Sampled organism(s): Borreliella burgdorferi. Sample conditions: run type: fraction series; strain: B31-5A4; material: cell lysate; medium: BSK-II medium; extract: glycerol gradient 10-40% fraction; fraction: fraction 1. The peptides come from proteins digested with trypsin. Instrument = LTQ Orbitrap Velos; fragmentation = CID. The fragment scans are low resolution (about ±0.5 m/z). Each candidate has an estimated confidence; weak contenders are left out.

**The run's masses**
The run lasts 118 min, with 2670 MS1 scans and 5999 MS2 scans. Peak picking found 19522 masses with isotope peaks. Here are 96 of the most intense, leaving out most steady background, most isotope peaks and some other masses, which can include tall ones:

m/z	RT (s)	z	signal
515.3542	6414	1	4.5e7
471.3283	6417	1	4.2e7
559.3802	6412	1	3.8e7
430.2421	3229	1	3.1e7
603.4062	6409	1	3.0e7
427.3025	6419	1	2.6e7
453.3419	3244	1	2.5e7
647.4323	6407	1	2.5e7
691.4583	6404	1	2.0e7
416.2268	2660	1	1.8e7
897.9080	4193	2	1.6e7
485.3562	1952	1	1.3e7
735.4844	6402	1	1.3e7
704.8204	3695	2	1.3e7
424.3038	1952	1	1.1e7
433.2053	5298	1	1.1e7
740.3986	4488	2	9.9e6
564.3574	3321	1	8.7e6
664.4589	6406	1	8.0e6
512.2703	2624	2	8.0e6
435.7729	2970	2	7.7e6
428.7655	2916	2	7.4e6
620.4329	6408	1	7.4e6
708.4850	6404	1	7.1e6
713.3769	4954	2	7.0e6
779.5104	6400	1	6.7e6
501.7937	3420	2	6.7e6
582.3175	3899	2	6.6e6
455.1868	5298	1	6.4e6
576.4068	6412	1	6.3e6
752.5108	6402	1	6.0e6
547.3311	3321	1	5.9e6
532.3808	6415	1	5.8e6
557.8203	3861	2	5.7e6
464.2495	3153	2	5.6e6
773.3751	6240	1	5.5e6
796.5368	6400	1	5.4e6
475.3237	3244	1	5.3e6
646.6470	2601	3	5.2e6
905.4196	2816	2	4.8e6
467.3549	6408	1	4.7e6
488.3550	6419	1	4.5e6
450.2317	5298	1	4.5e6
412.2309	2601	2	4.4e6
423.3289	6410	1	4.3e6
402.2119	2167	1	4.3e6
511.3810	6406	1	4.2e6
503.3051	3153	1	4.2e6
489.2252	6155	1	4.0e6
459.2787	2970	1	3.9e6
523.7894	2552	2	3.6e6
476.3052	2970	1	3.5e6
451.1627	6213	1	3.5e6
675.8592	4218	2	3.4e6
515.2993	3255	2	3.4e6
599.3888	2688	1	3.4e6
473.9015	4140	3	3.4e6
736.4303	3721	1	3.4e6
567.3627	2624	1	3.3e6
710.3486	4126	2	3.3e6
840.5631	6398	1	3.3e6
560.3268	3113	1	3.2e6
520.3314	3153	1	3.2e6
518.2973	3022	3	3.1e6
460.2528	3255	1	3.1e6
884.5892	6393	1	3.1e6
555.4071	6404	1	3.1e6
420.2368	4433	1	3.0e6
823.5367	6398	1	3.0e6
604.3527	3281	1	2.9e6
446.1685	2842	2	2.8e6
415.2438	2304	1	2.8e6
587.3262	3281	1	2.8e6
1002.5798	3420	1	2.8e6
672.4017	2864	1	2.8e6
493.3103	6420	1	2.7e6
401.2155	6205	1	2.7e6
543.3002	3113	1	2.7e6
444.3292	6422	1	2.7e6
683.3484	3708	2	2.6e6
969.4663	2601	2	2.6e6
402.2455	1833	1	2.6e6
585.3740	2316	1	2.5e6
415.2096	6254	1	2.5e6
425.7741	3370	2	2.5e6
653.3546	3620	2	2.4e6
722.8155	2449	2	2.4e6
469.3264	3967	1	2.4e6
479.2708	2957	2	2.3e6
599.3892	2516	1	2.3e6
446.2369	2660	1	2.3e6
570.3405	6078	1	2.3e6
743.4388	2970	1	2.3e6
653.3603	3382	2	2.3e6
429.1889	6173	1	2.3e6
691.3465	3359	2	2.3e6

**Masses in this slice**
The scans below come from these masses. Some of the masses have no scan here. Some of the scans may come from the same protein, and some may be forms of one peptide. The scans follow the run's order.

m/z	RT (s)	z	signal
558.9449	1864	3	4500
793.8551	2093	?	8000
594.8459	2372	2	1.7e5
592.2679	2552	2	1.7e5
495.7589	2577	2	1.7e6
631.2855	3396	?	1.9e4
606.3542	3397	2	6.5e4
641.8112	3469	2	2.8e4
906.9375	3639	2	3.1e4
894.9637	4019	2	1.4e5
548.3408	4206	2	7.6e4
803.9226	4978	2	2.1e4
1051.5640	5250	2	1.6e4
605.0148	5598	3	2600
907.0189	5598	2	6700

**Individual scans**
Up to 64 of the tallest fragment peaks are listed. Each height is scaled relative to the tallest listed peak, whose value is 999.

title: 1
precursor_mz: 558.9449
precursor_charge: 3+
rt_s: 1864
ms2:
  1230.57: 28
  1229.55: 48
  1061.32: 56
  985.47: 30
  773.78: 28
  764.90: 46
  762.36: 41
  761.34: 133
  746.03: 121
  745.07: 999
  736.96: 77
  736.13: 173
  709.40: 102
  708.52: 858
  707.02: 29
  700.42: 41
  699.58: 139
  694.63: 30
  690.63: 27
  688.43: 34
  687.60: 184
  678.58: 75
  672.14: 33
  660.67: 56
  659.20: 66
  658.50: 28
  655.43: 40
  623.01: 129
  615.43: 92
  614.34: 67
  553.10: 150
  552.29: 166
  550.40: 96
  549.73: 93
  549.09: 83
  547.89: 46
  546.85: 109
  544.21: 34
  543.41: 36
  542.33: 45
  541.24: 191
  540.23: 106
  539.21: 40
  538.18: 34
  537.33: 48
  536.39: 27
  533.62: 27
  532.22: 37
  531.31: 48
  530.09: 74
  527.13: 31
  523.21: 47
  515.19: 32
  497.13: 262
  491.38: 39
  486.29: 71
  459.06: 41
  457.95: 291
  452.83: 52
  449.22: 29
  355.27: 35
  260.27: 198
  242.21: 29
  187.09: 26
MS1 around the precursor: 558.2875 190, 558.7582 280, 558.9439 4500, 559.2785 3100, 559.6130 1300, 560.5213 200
Fragment matches:
- 260.27: y2 +IK
- 486.29: y4 +PE
- 515.19: y9++
- 623.01: y11++ +KS
- 687.60: y12++ +E
- 745.07: y13++ +D
- 497.13: y13+++
- 187.09: b2 +SV
- 761.34: b7
- 1061.32: b10 +NGE
- 708.52: b13++ +KPE
- 764.90: b14++ +I
- 242.21: y2-H2O
- 549.73: y10-H2O++
- 736.13: y13-H2O++
- 541.24: b5-H2O
- 699.58: b13-H2O++
- 457.95: y8++ or b9-H2O++
- 762.36: b7 iso1
Peptide: SVDEKSDNGEKPEIK - almost certain, 99%
From: Flagellar motor switch protein FliN (fliN, Q44903)

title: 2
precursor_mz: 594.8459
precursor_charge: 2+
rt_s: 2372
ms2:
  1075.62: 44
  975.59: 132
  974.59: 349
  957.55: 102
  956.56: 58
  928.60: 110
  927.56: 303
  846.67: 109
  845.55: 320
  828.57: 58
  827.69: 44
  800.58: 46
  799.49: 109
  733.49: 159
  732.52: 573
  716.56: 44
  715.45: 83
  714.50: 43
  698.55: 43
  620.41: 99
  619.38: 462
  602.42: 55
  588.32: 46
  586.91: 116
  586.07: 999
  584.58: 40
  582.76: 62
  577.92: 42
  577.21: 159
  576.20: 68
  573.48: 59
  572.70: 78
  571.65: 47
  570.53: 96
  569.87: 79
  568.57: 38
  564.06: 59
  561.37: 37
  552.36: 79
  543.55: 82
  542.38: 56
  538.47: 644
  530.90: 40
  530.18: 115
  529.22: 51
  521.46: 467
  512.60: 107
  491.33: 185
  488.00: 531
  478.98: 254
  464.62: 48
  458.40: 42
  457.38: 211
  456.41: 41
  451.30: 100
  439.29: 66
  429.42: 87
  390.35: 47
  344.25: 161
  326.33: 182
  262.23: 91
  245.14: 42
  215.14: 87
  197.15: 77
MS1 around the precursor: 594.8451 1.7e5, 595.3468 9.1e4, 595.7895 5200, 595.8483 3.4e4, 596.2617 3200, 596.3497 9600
Fragment matches:
- 262.23: y2 +NE
- 390.35: y3 +K
- 491.33: y4 +T
- 619.38: y5 +K
- 732.52: y6 +I
- 845.55: y7 +I
- 974.59: y8 +E
- 488.00: y8++
- 1075.62: y9 +T
- 538.47: y9++
- 215.14: b2 +IT
- 344.25: b3 +E
- 457.38: b4 +I
- 570.53: b5 +I
- 698.55: b6 +K
- 799.49: b7 +T
- 927.56: b8 +K
- 521.46: b9++ +N
- 245.14: y2-NH3
- 602.42: y5-NH3
- 714.50: y6-H2O
- 715.45: y6-NH3
- 828.57: y7-NH3
- 956.56: y8-H2O
- 957.55: y8-NH3
- 478.98: y8-H2O++
- 197.15: b2-H2O
- 326.33: b3-H2O
- 439.29: b4-H2O
- 552.36: b5-H2O
- 542.38: a5
- 586.07: parent-H2O++
- 458.40: b4 iso1
- 571.65: b5 iso1
- 620.41: y5 iso1
- 716.56: y6-NH3 iso1
- 733.49: y6 iso1
- 800.58: b7 iso1
- 846.67: y7 iso1
- 928.60: b8 iso1
- 975.59: y8 iso1
Peptide: ITEIIKTKNE - almost certain, 99%
From: Flagellar motor switch protein FliN (fliN, Q44903)

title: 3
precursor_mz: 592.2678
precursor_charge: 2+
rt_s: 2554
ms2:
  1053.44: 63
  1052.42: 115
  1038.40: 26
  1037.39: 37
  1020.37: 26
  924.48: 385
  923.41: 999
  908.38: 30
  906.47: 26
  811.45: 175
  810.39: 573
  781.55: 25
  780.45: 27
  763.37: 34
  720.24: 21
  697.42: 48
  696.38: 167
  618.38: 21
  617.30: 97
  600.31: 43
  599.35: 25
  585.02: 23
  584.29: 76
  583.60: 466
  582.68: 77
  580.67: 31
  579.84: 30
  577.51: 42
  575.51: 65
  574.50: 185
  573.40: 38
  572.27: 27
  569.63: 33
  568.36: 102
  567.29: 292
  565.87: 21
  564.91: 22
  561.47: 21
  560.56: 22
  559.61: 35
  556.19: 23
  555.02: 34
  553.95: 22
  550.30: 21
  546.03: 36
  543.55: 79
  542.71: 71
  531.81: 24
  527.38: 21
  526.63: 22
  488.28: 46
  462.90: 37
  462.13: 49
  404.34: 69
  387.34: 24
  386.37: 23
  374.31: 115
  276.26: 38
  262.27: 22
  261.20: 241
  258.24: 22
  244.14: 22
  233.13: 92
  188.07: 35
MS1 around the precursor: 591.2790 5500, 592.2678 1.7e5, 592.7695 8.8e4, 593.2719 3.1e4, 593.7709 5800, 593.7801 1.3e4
Fragment matches:
- 276.26: y2 +EK
- 404.34: y3 +Q
- 567.29: y4 +Y
- 696.38: y5 +E
- 810.39: y6 +N
- 923.41: y7 +L
- 1052.42: y8 +E
- 261.20: b2 +ME
- 374.31: b3 +L
- 488.28: b4 +N
- 617.30: b5 +E
- 780.45: b6 +Y
- 908.38: b7 +Q
- 1037.39: b8 +E
- 258.24: y2-H2O
- 550.30: y4-NH3
- 906.47: y7-NH3
- 599.35: b5-H2O
- 600.31: b5-NH3
- 763.37: b6-NH3
- 1020.37: b8-NH3
- 233.13: a2
- 583.60: parent-H2O++
- 568.36: y4 iso1
- 618.38: b5 iso1
- 697.42: y5 iso1
- 811.45: y6 iso1
- 924.48: y7 iso1
- 1038.40: b8 iso1
- 1053.44: y8 iso1
Peptide: MELNEYQEK - almost certain, 99%
From: Gene 37 protein (Gp37) (BB_0760, O51701)

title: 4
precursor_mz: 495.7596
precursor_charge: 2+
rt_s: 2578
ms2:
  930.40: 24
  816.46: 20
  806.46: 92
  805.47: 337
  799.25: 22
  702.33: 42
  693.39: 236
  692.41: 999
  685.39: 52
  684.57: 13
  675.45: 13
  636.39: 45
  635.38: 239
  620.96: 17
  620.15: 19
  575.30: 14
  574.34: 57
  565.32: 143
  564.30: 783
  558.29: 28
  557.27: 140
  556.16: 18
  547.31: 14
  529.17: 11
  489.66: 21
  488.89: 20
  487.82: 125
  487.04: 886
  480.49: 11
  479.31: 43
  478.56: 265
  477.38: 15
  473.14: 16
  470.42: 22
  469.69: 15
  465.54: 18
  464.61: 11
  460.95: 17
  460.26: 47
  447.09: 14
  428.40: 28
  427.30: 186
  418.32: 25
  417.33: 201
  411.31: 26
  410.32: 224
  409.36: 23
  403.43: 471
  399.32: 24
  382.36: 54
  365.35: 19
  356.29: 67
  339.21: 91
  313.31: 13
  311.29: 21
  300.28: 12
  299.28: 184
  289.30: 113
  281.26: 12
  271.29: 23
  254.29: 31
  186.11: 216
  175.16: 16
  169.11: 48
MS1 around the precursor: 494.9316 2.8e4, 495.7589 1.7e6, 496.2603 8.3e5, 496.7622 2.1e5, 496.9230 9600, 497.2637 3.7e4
Fragment matches:
- 175.16: y1 +R
- 289.30: y2 +N
- 417.33: y3 +Q
- 564.30: y4 +F
- 635.38: y5 +A
- 692.41: y6 +G
- 805.47: y7 +L
- 403.43: y7++
- 460.26: y8++ +N
- 186.11: b2 +AN
- 299.28: b3 +L
- 356.29: b4 +G
- 427.30: b5 +A
- 574.34: b6 +F
- 702.33: b7 +Q
- 816.46: b8 +N
- 169.11: b2-NH3
- 339.21: b4-NH3
- 409.36: b5-H2O
- 410.32: b5-NH3
- 557.27: b6-NH3
- 685.39: b7-NH3
- 487.04: parent-H2O++
- 411.31: b5-NH3 iso1
- 418.32: y3 iso1
- 428.40: b5 iso1
- 558.29: b6-NH3 iso1
- 565.32: y4 iso1
- 575.30: b6 iso1
- 636.39: y5 iso1
- 693.39: y6 iso1
- 806.46: y7 iso1
Peptide: ANLGAFQNR - almost certain, 99%
From: Flagellar filament 41 kDa core protein (fla, P11089)

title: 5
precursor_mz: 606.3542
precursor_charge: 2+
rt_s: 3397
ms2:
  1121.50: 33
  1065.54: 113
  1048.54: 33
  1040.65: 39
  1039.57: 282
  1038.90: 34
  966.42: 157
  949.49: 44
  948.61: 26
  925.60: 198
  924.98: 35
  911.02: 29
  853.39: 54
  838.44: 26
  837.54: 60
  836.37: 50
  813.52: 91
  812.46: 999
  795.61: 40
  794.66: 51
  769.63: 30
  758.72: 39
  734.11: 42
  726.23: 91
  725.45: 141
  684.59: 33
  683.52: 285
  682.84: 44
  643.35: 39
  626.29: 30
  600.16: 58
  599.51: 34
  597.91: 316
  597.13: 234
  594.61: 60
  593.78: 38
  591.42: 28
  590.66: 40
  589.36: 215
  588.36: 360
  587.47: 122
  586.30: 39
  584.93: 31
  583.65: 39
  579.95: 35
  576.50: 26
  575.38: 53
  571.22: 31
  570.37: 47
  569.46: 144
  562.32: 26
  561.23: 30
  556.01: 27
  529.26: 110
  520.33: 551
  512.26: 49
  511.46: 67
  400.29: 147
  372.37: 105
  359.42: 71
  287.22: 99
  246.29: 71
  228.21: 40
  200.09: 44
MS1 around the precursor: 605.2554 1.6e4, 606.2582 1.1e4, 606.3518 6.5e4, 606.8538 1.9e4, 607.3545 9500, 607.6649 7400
Fragment matches:
- 246.29: y2 +VK
- 359.42: y3 +I
- 569.46: y5 +PI
- 683.52: y6 +N
- 812.46: y7 +E
- 925.60: y8 +I
- 1039.57: y9 +N
- 520.33: y9++
- 556.01: y10++ +A
- 287.22: b3 +TAN
- 400.29: b4 +I
- 529.26: b5 +E
- 643.35: b6 +N
- 853.39: b8 +PI
- 966.42: b9 +I
- 1065.54: b10 +V
- 228.21: y2-H2O
- 794.66: y7-H2O
- 626.29: b6-NH3
- 836.37: b8-NH3
- 948.61: b9-H2O
- 949.49: b9-NH3
- 1048.54: b10-NH3
- 372.37: a4
- 570.37: y5 iso1
- 684.59: y6 iso1
- 813.52: y7 iso1
- 1040.65: y9 iso1
Peptide: TANIENPIIVK - almost certain, 99%
From: Pyruvate kinase (pyk, O51323)

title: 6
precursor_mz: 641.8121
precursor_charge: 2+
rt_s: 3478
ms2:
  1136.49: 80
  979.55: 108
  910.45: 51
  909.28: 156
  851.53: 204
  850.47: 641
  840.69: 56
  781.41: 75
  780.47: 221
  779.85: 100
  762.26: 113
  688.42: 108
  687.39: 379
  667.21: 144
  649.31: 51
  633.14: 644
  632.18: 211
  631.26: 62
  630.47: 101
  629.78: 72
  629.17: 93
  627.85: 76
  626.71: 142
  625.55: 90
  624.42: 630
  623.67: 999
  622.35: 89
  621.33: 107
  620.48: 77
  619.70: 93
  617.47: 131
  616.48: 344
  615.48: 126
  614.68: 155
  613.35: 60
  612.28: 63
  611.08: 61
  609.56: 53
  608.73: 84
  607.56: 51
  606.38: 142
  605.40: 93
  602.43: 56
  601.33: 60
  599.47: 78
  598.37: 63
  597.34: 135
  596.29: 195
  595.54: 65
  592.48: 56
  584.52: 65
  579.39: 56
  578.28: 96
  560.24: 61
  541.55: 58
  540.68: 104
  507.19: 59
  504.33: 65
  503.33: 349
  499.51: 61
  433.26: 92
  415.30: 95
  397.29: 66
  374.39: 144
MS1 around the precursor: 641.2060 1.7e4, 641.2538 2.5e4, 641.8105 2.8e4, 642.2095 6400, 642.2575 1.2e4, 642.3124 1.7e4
Fragment matches:
- 374.39: y3 +NLK
- 503.33: y4 +E
- 616.48: y5 +I
- 687.39: y6 +A
- 850.47: y7 +Y
- 979.55: y8 +E
- 584.52: y10++ +ST
- 433.26: b4
- 596.29: b5 +Y
- 667.21: b6 +A
- 780.47: b7 +I
- 909.28: b8 +E
- 1136.49: b10 +NL
- 599.47: y5-NH3
- 415.30: b4-H2O
- 578.28: b5-H2O
- 649.31: b6-H2O
- 762.26: b7-H2O
- 633.14: parent-H2O++
- 504.33: y4 iso1
- 617.47: y5 iso1
- 688.42: y6 iso1
- 781.41: b7 iso1
- 851.53: y7 iso1
- 910.45: b8 iso1
Peptide: DSTEYAIENLK - almost certain, 99%
From: Flagellar filament 41 kDa core protein (fla, P11089)

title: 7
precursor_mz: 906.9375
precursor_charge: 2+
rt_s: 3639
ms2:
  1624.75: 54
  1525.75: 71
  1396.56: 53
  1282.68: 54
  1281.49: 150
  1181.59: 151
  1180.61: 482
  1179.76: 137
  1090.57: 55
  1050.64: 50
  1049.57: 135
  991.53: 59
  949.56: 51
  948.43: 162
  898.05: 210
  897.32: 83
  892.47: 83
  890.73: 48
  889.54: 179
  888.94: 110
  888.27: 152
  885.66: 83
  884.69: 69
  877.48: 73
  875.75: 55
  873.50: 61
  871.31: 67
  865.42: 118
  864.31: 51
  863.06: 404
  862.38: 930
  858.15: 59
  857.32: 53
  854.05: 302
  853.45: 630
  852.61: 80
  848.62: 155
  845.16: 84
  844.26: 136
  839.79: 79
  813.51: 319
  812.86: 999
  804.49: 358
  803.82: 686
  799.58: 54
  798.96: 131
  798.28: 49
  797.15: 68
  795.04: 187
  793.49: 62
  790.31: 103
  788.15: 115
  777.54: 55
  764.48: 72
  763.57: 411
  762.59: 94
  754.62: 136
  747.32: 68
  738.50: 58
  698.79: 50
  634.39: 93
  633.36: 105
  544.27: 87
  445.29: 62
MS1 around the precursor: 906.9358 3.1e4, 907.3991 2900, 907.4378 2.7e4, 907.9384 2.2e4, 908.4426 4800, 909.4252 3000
Fragment matches:
- 633.36: y6
- 865.42: y8 +TM
- 1179.76: y11 +KDA
- 634.39: b6
- 762.59: b7 +K
- 877.48: b8 +D
- 948.43: b9 +A
- 1049.57: b10 +T
- 1180.61: b11 +M
- 1396.56: b13 +TD
- 1525.75: b14 +E
- 763.57: b14++
- 1624.75: b15 +V
- 812.86: b15++
- 747.32: y7-NH3
- 862.38: b16++ or y16-H2O++
- 898.05: parent-H2O++
- 949.56: b9 iso1
- 1050.64: b10 iso1
- 1181.59: b11 iso1
Peptide: ASYAQIKDATMTDEVVA - almost certain, 99%
From: Flagellar filament 41 kDa core protein (fla, P11089)

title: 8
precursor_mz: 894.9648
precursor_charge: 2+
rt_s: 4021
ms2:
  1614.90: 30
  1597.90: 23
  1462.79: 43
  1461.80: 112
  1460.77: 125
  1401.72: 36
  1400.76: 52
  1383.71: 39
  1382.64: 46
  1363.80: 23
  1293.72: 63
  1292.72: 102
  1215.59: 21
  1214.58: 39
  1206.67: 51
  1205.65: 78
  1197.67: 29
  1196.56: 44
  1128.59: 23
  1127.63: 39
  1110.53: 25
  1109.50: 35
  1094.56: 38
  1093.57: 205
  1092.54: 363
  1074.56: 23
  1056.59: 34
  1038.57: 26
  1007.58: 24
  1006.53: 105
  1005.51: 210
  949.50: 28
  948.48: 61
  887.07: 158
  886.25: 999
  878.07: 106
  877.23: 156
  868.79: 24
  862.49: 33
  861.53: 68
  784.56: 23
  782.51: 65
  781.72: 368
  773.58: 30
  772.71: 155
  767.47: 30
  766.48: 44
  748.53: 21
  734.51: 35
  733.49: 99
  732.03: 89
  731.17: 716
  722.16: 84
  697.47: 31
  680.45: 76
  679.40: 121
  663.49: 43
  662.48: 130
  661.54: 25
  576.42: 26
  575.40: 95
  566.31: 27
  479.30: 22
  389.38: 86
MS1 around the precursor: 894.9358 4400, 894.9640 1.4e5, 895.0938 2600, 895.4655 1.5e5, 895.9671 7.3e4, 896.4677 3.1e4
Fragment matches:
- 389.38: y3 +TLR
- 575.40: y4 +W
- 662.48: y5 +S
- 733.49: y6 +A
- 861.53: y7 +Q
- 948.48: y8 +S
- 1005.51: y9 +G
- 1092.54: y10 +S
- 1205.65: y11 +L
- 1292.72: y12 +S
- 1363.80: y13 +A
- 1460.77: y14 +P
- 731.17: y14++
- 781.72: y15++ +T
- 697.47: b7
- 784.56: b8 +S
- 1056.59: b11 +GSQ
- 1127.63: b12 +A
- 1214.58: b13 +S
- 1400.76: b14 +W
- 1614.90: b16 +TL
- 1074.56: y10-H2O
- 722.16: y14-H2O++
- 772.71: y15-H2O++
- 479.30: b5-H2O
- 566.31: b6-H2O
- 679.40: b7-H2O
- 766.48: b8-H2O
- 1038.57: b11-H2O
- 1196.56: b13-H2O
- 1382.64: b14-H2O
- 1597.90: b16-NH3
- 886.25: parent-H2O++
- 576.42: y4 iso1
- 663.49: y5 iso1
- 734.51: y6 iso1
- 862.49: y7 iso1
- 949.50: y8 iso1
- 1006.53: y9 iso1
- 1093.57: y10 iso1
- 1128.59: b12 iso1
- 1206.67: y11 iso1
- 1215.59: b13 iso1
- 1293.72: y12 iso1
- 1401.72: b14 iso1
- 1461.80: y14 iso1
Peptide: INTPASLSGSQASWTLR - almost certain, 99%
From: Flagellar filament 41 kDa core protein (fla, P11089)

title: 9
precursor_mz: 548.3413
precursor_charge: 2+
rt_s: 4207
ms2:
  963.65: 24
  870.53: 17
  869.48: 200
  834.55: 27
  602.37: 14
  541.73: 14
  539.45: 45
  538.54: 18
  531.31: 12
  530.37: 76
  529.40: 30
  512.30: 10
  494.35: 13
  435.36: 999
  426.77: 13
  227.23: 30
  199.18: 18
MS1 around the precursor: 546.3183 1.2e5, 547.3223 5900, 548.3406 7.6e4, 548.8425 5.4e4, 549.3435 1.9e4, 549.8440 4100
Fragment matches:
- 869.48: y8
- 435.36: y8++
- 227.23: b2 +IL
- 494.35: b5 +PGI
- 834.55: b8 +KVL
- 963.65: b9 +E
- 199.18: a2
- 539.45: parent-H2O++
- 870.53: y8 iso1
Peptide: ILPGIKVLEN - highly likely, 90%
From: Phosphoglycerate kinase (pgk, Q59181)

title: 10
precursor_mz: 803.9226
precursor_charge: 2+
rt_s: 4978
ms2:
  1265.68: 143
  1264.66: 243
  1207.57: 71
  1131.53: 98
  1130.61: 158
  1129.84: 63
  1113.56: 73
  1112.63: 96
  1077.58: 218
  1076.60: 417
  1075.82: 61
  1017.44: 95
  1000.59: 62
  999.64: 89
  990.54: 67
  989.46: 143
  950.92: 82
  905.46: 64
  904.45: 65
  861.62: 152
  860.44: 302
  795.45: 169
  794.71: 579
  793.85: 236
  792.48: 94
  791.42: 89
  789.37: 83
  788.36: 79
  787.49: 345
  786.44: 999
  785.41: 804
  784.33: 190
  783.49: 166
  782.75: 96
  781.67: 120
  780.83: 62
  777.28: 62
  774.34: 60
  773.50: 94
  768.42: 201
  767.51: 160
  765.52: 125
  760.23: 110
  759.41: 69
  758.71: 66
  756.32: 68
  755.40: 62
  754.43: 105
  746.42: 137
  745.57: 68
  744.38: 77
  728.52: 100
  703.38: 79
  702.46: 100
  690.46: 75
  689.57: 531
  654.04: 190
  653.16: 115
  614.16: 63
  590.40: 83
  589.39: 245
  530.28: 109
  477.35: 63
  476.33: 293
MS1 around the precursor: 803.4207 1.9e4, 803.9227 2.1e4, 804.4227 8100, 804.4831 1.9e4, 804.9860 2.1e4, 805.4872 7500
Fragment matches:
- 476.33: y4
- 589.39: y5 +I
- 702.46: y6 +I
- 860.44: y8 +GT
- 1076.60: y10 +SE
- 1207.57: y11 +M
- 1264.66: y12 +G
- 689.57: y13++ +L
- 530.28: b5
- 746.42: b7 +SE
- 904.45: b9 +GT
- 1017.44: b10 +I
- 1130.61: b11 +I
- 786.44: y7-NH3
- 785.41: b8-H2O
- 1112.63: b11-H2O
- 989.46: y9 or a10
- 794.71: parent-H2O++
- 477.35: y4 iso1
- 590.40: y5 iso1
- 787.49: y7-NH3 iso1
- 861.62: y8 iso1
- 1077.58: y10 iso1
- 1113.56: b11-H2O iso1
- 1131.53: b11 iso1
- 1265.68: y12 iso1
Peptide: DILGMSEGTIITLDK at M+1 - almost certain, 99%
From: Flagellar motor switch protein FliN (fliN, Q44903)

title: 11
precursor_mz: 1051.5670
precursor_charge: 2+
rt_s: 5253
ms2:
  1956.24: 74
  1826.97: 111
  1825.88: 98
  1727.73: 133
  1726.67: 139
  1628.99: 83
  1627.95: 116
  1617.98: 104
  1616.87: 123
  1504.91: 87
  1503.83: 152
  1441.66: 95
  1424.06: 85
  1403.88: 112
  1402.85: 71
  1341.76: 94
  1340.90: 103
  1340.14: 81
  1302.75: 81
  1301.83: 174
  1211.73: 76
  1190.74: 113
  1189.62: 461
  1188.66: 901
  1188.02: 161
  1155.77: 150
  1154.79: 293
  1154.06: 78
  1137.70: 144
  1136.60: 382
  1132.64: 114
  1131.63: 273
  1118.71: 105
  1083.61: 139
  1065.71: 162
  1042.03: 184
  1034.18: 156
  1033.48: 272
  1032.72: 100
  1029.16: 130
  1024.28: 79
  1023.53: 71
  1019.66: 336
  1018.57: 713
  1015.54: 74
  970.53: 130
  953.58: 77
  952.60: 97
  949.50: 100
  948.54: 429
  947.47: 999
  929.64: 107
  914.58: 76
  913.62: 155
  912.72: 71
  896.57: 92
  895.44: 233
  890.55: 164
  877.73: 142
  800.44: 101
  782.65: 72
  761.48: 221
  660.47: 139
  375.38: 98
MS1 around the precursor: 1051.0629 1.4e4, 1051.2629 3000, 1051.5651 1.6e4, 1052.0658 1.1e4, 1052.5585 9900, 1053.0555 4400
Fragment matches:
- 375.38: y3 +VEK
- 660.47: y6 +GEV
- 761.48: y7 +T
- 890.55: y8 +E
- 947.47: y9 +G
- 1018.57: y10 +A
- 1131.63: y11 +L
- 1188.66: y12 +G
- 1301.83: y13 +L
- 1402.85: y14 +T
- 1503.83: y15 +T
- 1616.87: y16 +L
- 800.44: b7
- 913.62: b8 +L
- 970.53: b9 +G
- 1083.61: b10 +L
- 1154.79: b11 +A
- 1211.73: b12 +G
- 1340.90: b13 +E
- 1627.95: b16 +TGE
- 782.65: b7-H2O
- 895.44: b8-H2O
- 952.60: b9-H2O
- 1065.71: b10-H2O
- 1042.03: parent-H2O++
- 896.57: b8-H2O iso1
- 914.58: b8 iso1
- 948.54: y9 iso1
- 1019.66: y10 iso1
- 1132.64: y11 iso1
- 1155.77: b11 iso1
- 1189.62: y12 iso1
- 1302.75: y13 iso1
- 1341.76: b13 iso1
- 1504.91: y15 iso1
- 1617.98: y16 iso1
- 1628.99: b16 iso1
Peptide: EELILTTLGLAGETGEVVEK at M+1 - almost certain, 99%
From: Gene 37 protein (Gp37) (BB_0760, O51701)

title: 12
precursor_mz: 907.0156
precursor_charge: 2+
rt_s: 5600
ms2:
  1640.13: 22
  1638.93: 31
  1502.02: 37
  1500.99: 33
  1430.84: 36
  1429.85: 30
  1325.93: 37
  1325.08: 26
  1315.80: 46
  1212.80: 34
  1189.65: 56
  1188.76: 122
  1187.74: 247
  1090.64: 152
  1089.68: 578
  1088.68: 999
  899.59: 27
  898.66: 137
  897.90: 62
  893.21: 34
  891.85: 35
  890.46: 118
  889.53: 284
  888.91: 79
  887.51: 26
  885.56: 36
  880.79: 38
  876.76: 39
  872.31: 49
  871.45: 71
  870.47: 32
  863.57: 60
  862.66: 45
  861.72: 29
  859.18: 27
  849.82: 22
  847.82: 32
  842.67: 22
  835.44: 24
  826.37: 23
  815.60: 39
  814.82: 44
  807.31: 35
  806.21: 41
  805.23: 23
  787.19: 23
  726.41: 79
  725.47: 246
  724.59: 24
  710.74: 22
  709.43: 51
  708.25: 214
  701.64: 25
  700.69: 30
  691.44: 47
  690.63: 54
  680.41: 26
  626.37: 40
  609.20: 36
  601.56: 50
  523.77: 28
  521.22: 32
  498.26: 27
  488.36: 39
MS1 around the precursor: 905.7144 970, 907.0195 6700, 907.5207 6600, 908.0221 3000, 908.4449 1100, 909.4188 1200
Fragment matches:
- 488.36: y4
- 601.56: y5 +L
- 863.57: y7 +YV
- 1088.68: y9 +PQ
- 1187.74: y10 +V
- 1315.80: y11 +Q
- 1429.85: y12 +N
- 1500.99: y13 +A
- 498.26: b5
- 626.37: b6 +Q
- 725.47: b7 +V
- 1212.80: b11
- 1638.93: b15
- 708.25: b7-NH3
- 709.43: b7-NH3 iso1
- 726.41: b7 iso1
- 1089.68: y9 iso1
- 1188.76: y10 iso1
- 1502.02: y13 iso1
- 1640.13: b15 iso1
Peptide: IAQANQVPQYVLSLLR - almost certain, 99%
From: Flagellar filament 41 kDa core protein (fla, P11089)

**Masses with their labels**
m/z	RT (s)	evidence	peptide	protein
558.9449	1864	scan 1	SVDEKSDNGEKPEIK	fliN
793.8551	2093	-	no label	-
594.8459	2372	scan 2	ITEIIKTKNE	fliN
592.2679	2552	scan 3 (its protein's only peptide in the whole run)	MELNEYQEK	Gene 37 protein (Gp37) (O51701) (rests on one peptide)
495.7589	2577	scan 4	ANLGAFQNR	fla
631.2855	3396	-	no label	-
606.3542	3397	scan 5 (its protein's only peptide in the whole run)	TANIENPIIVK	pyk (rests on one peptide)
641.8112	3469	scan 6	DSTEYAIENLK	fla
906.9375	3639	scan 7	ASYAQIKDATMTDEVVA	fla
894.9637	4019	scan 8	INTPASLSGSQASWTLR	fla
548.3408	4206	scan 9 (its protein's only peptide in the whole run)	ILPGIKVLEN	pgk (rests on one peptide)
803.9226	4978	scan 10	DILGMSEGTIITLDK at M+1	fliN
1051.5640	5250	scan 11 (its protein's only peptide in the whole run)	EELILTTLGLAGETGEVVEK at M+1	Gene 37 protein (Gp37) (O51701) (rests on one peptide)
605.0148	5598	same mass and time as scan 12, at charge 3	IAQANQVPQYVLSLLR	fla
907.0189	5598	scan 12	IAQANQVPQYVLSLLR	fla

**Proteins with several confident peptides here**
- Scans 1, 2 and 10: 3 peptides of Flagellar motor switch protein FliN (fliN, Q44903). These scans cover residues 2-16, 59-73 and 104-113 of its 113 residues.
- Scans 3 and 11: 2 peptides of Gene 37 protein (Gp37) (BB_0760, O51701). These scans cover residues 1-9 and 21-40 of its 109 residues.
- Scans 4, 6, 7, 8 and 12: 5 peptides of Flagellar filament 41 kDa core protein (fla, P11089). These scans cover residues 158-174, 265-273, 279-306 and 321-336 of its 336 residues.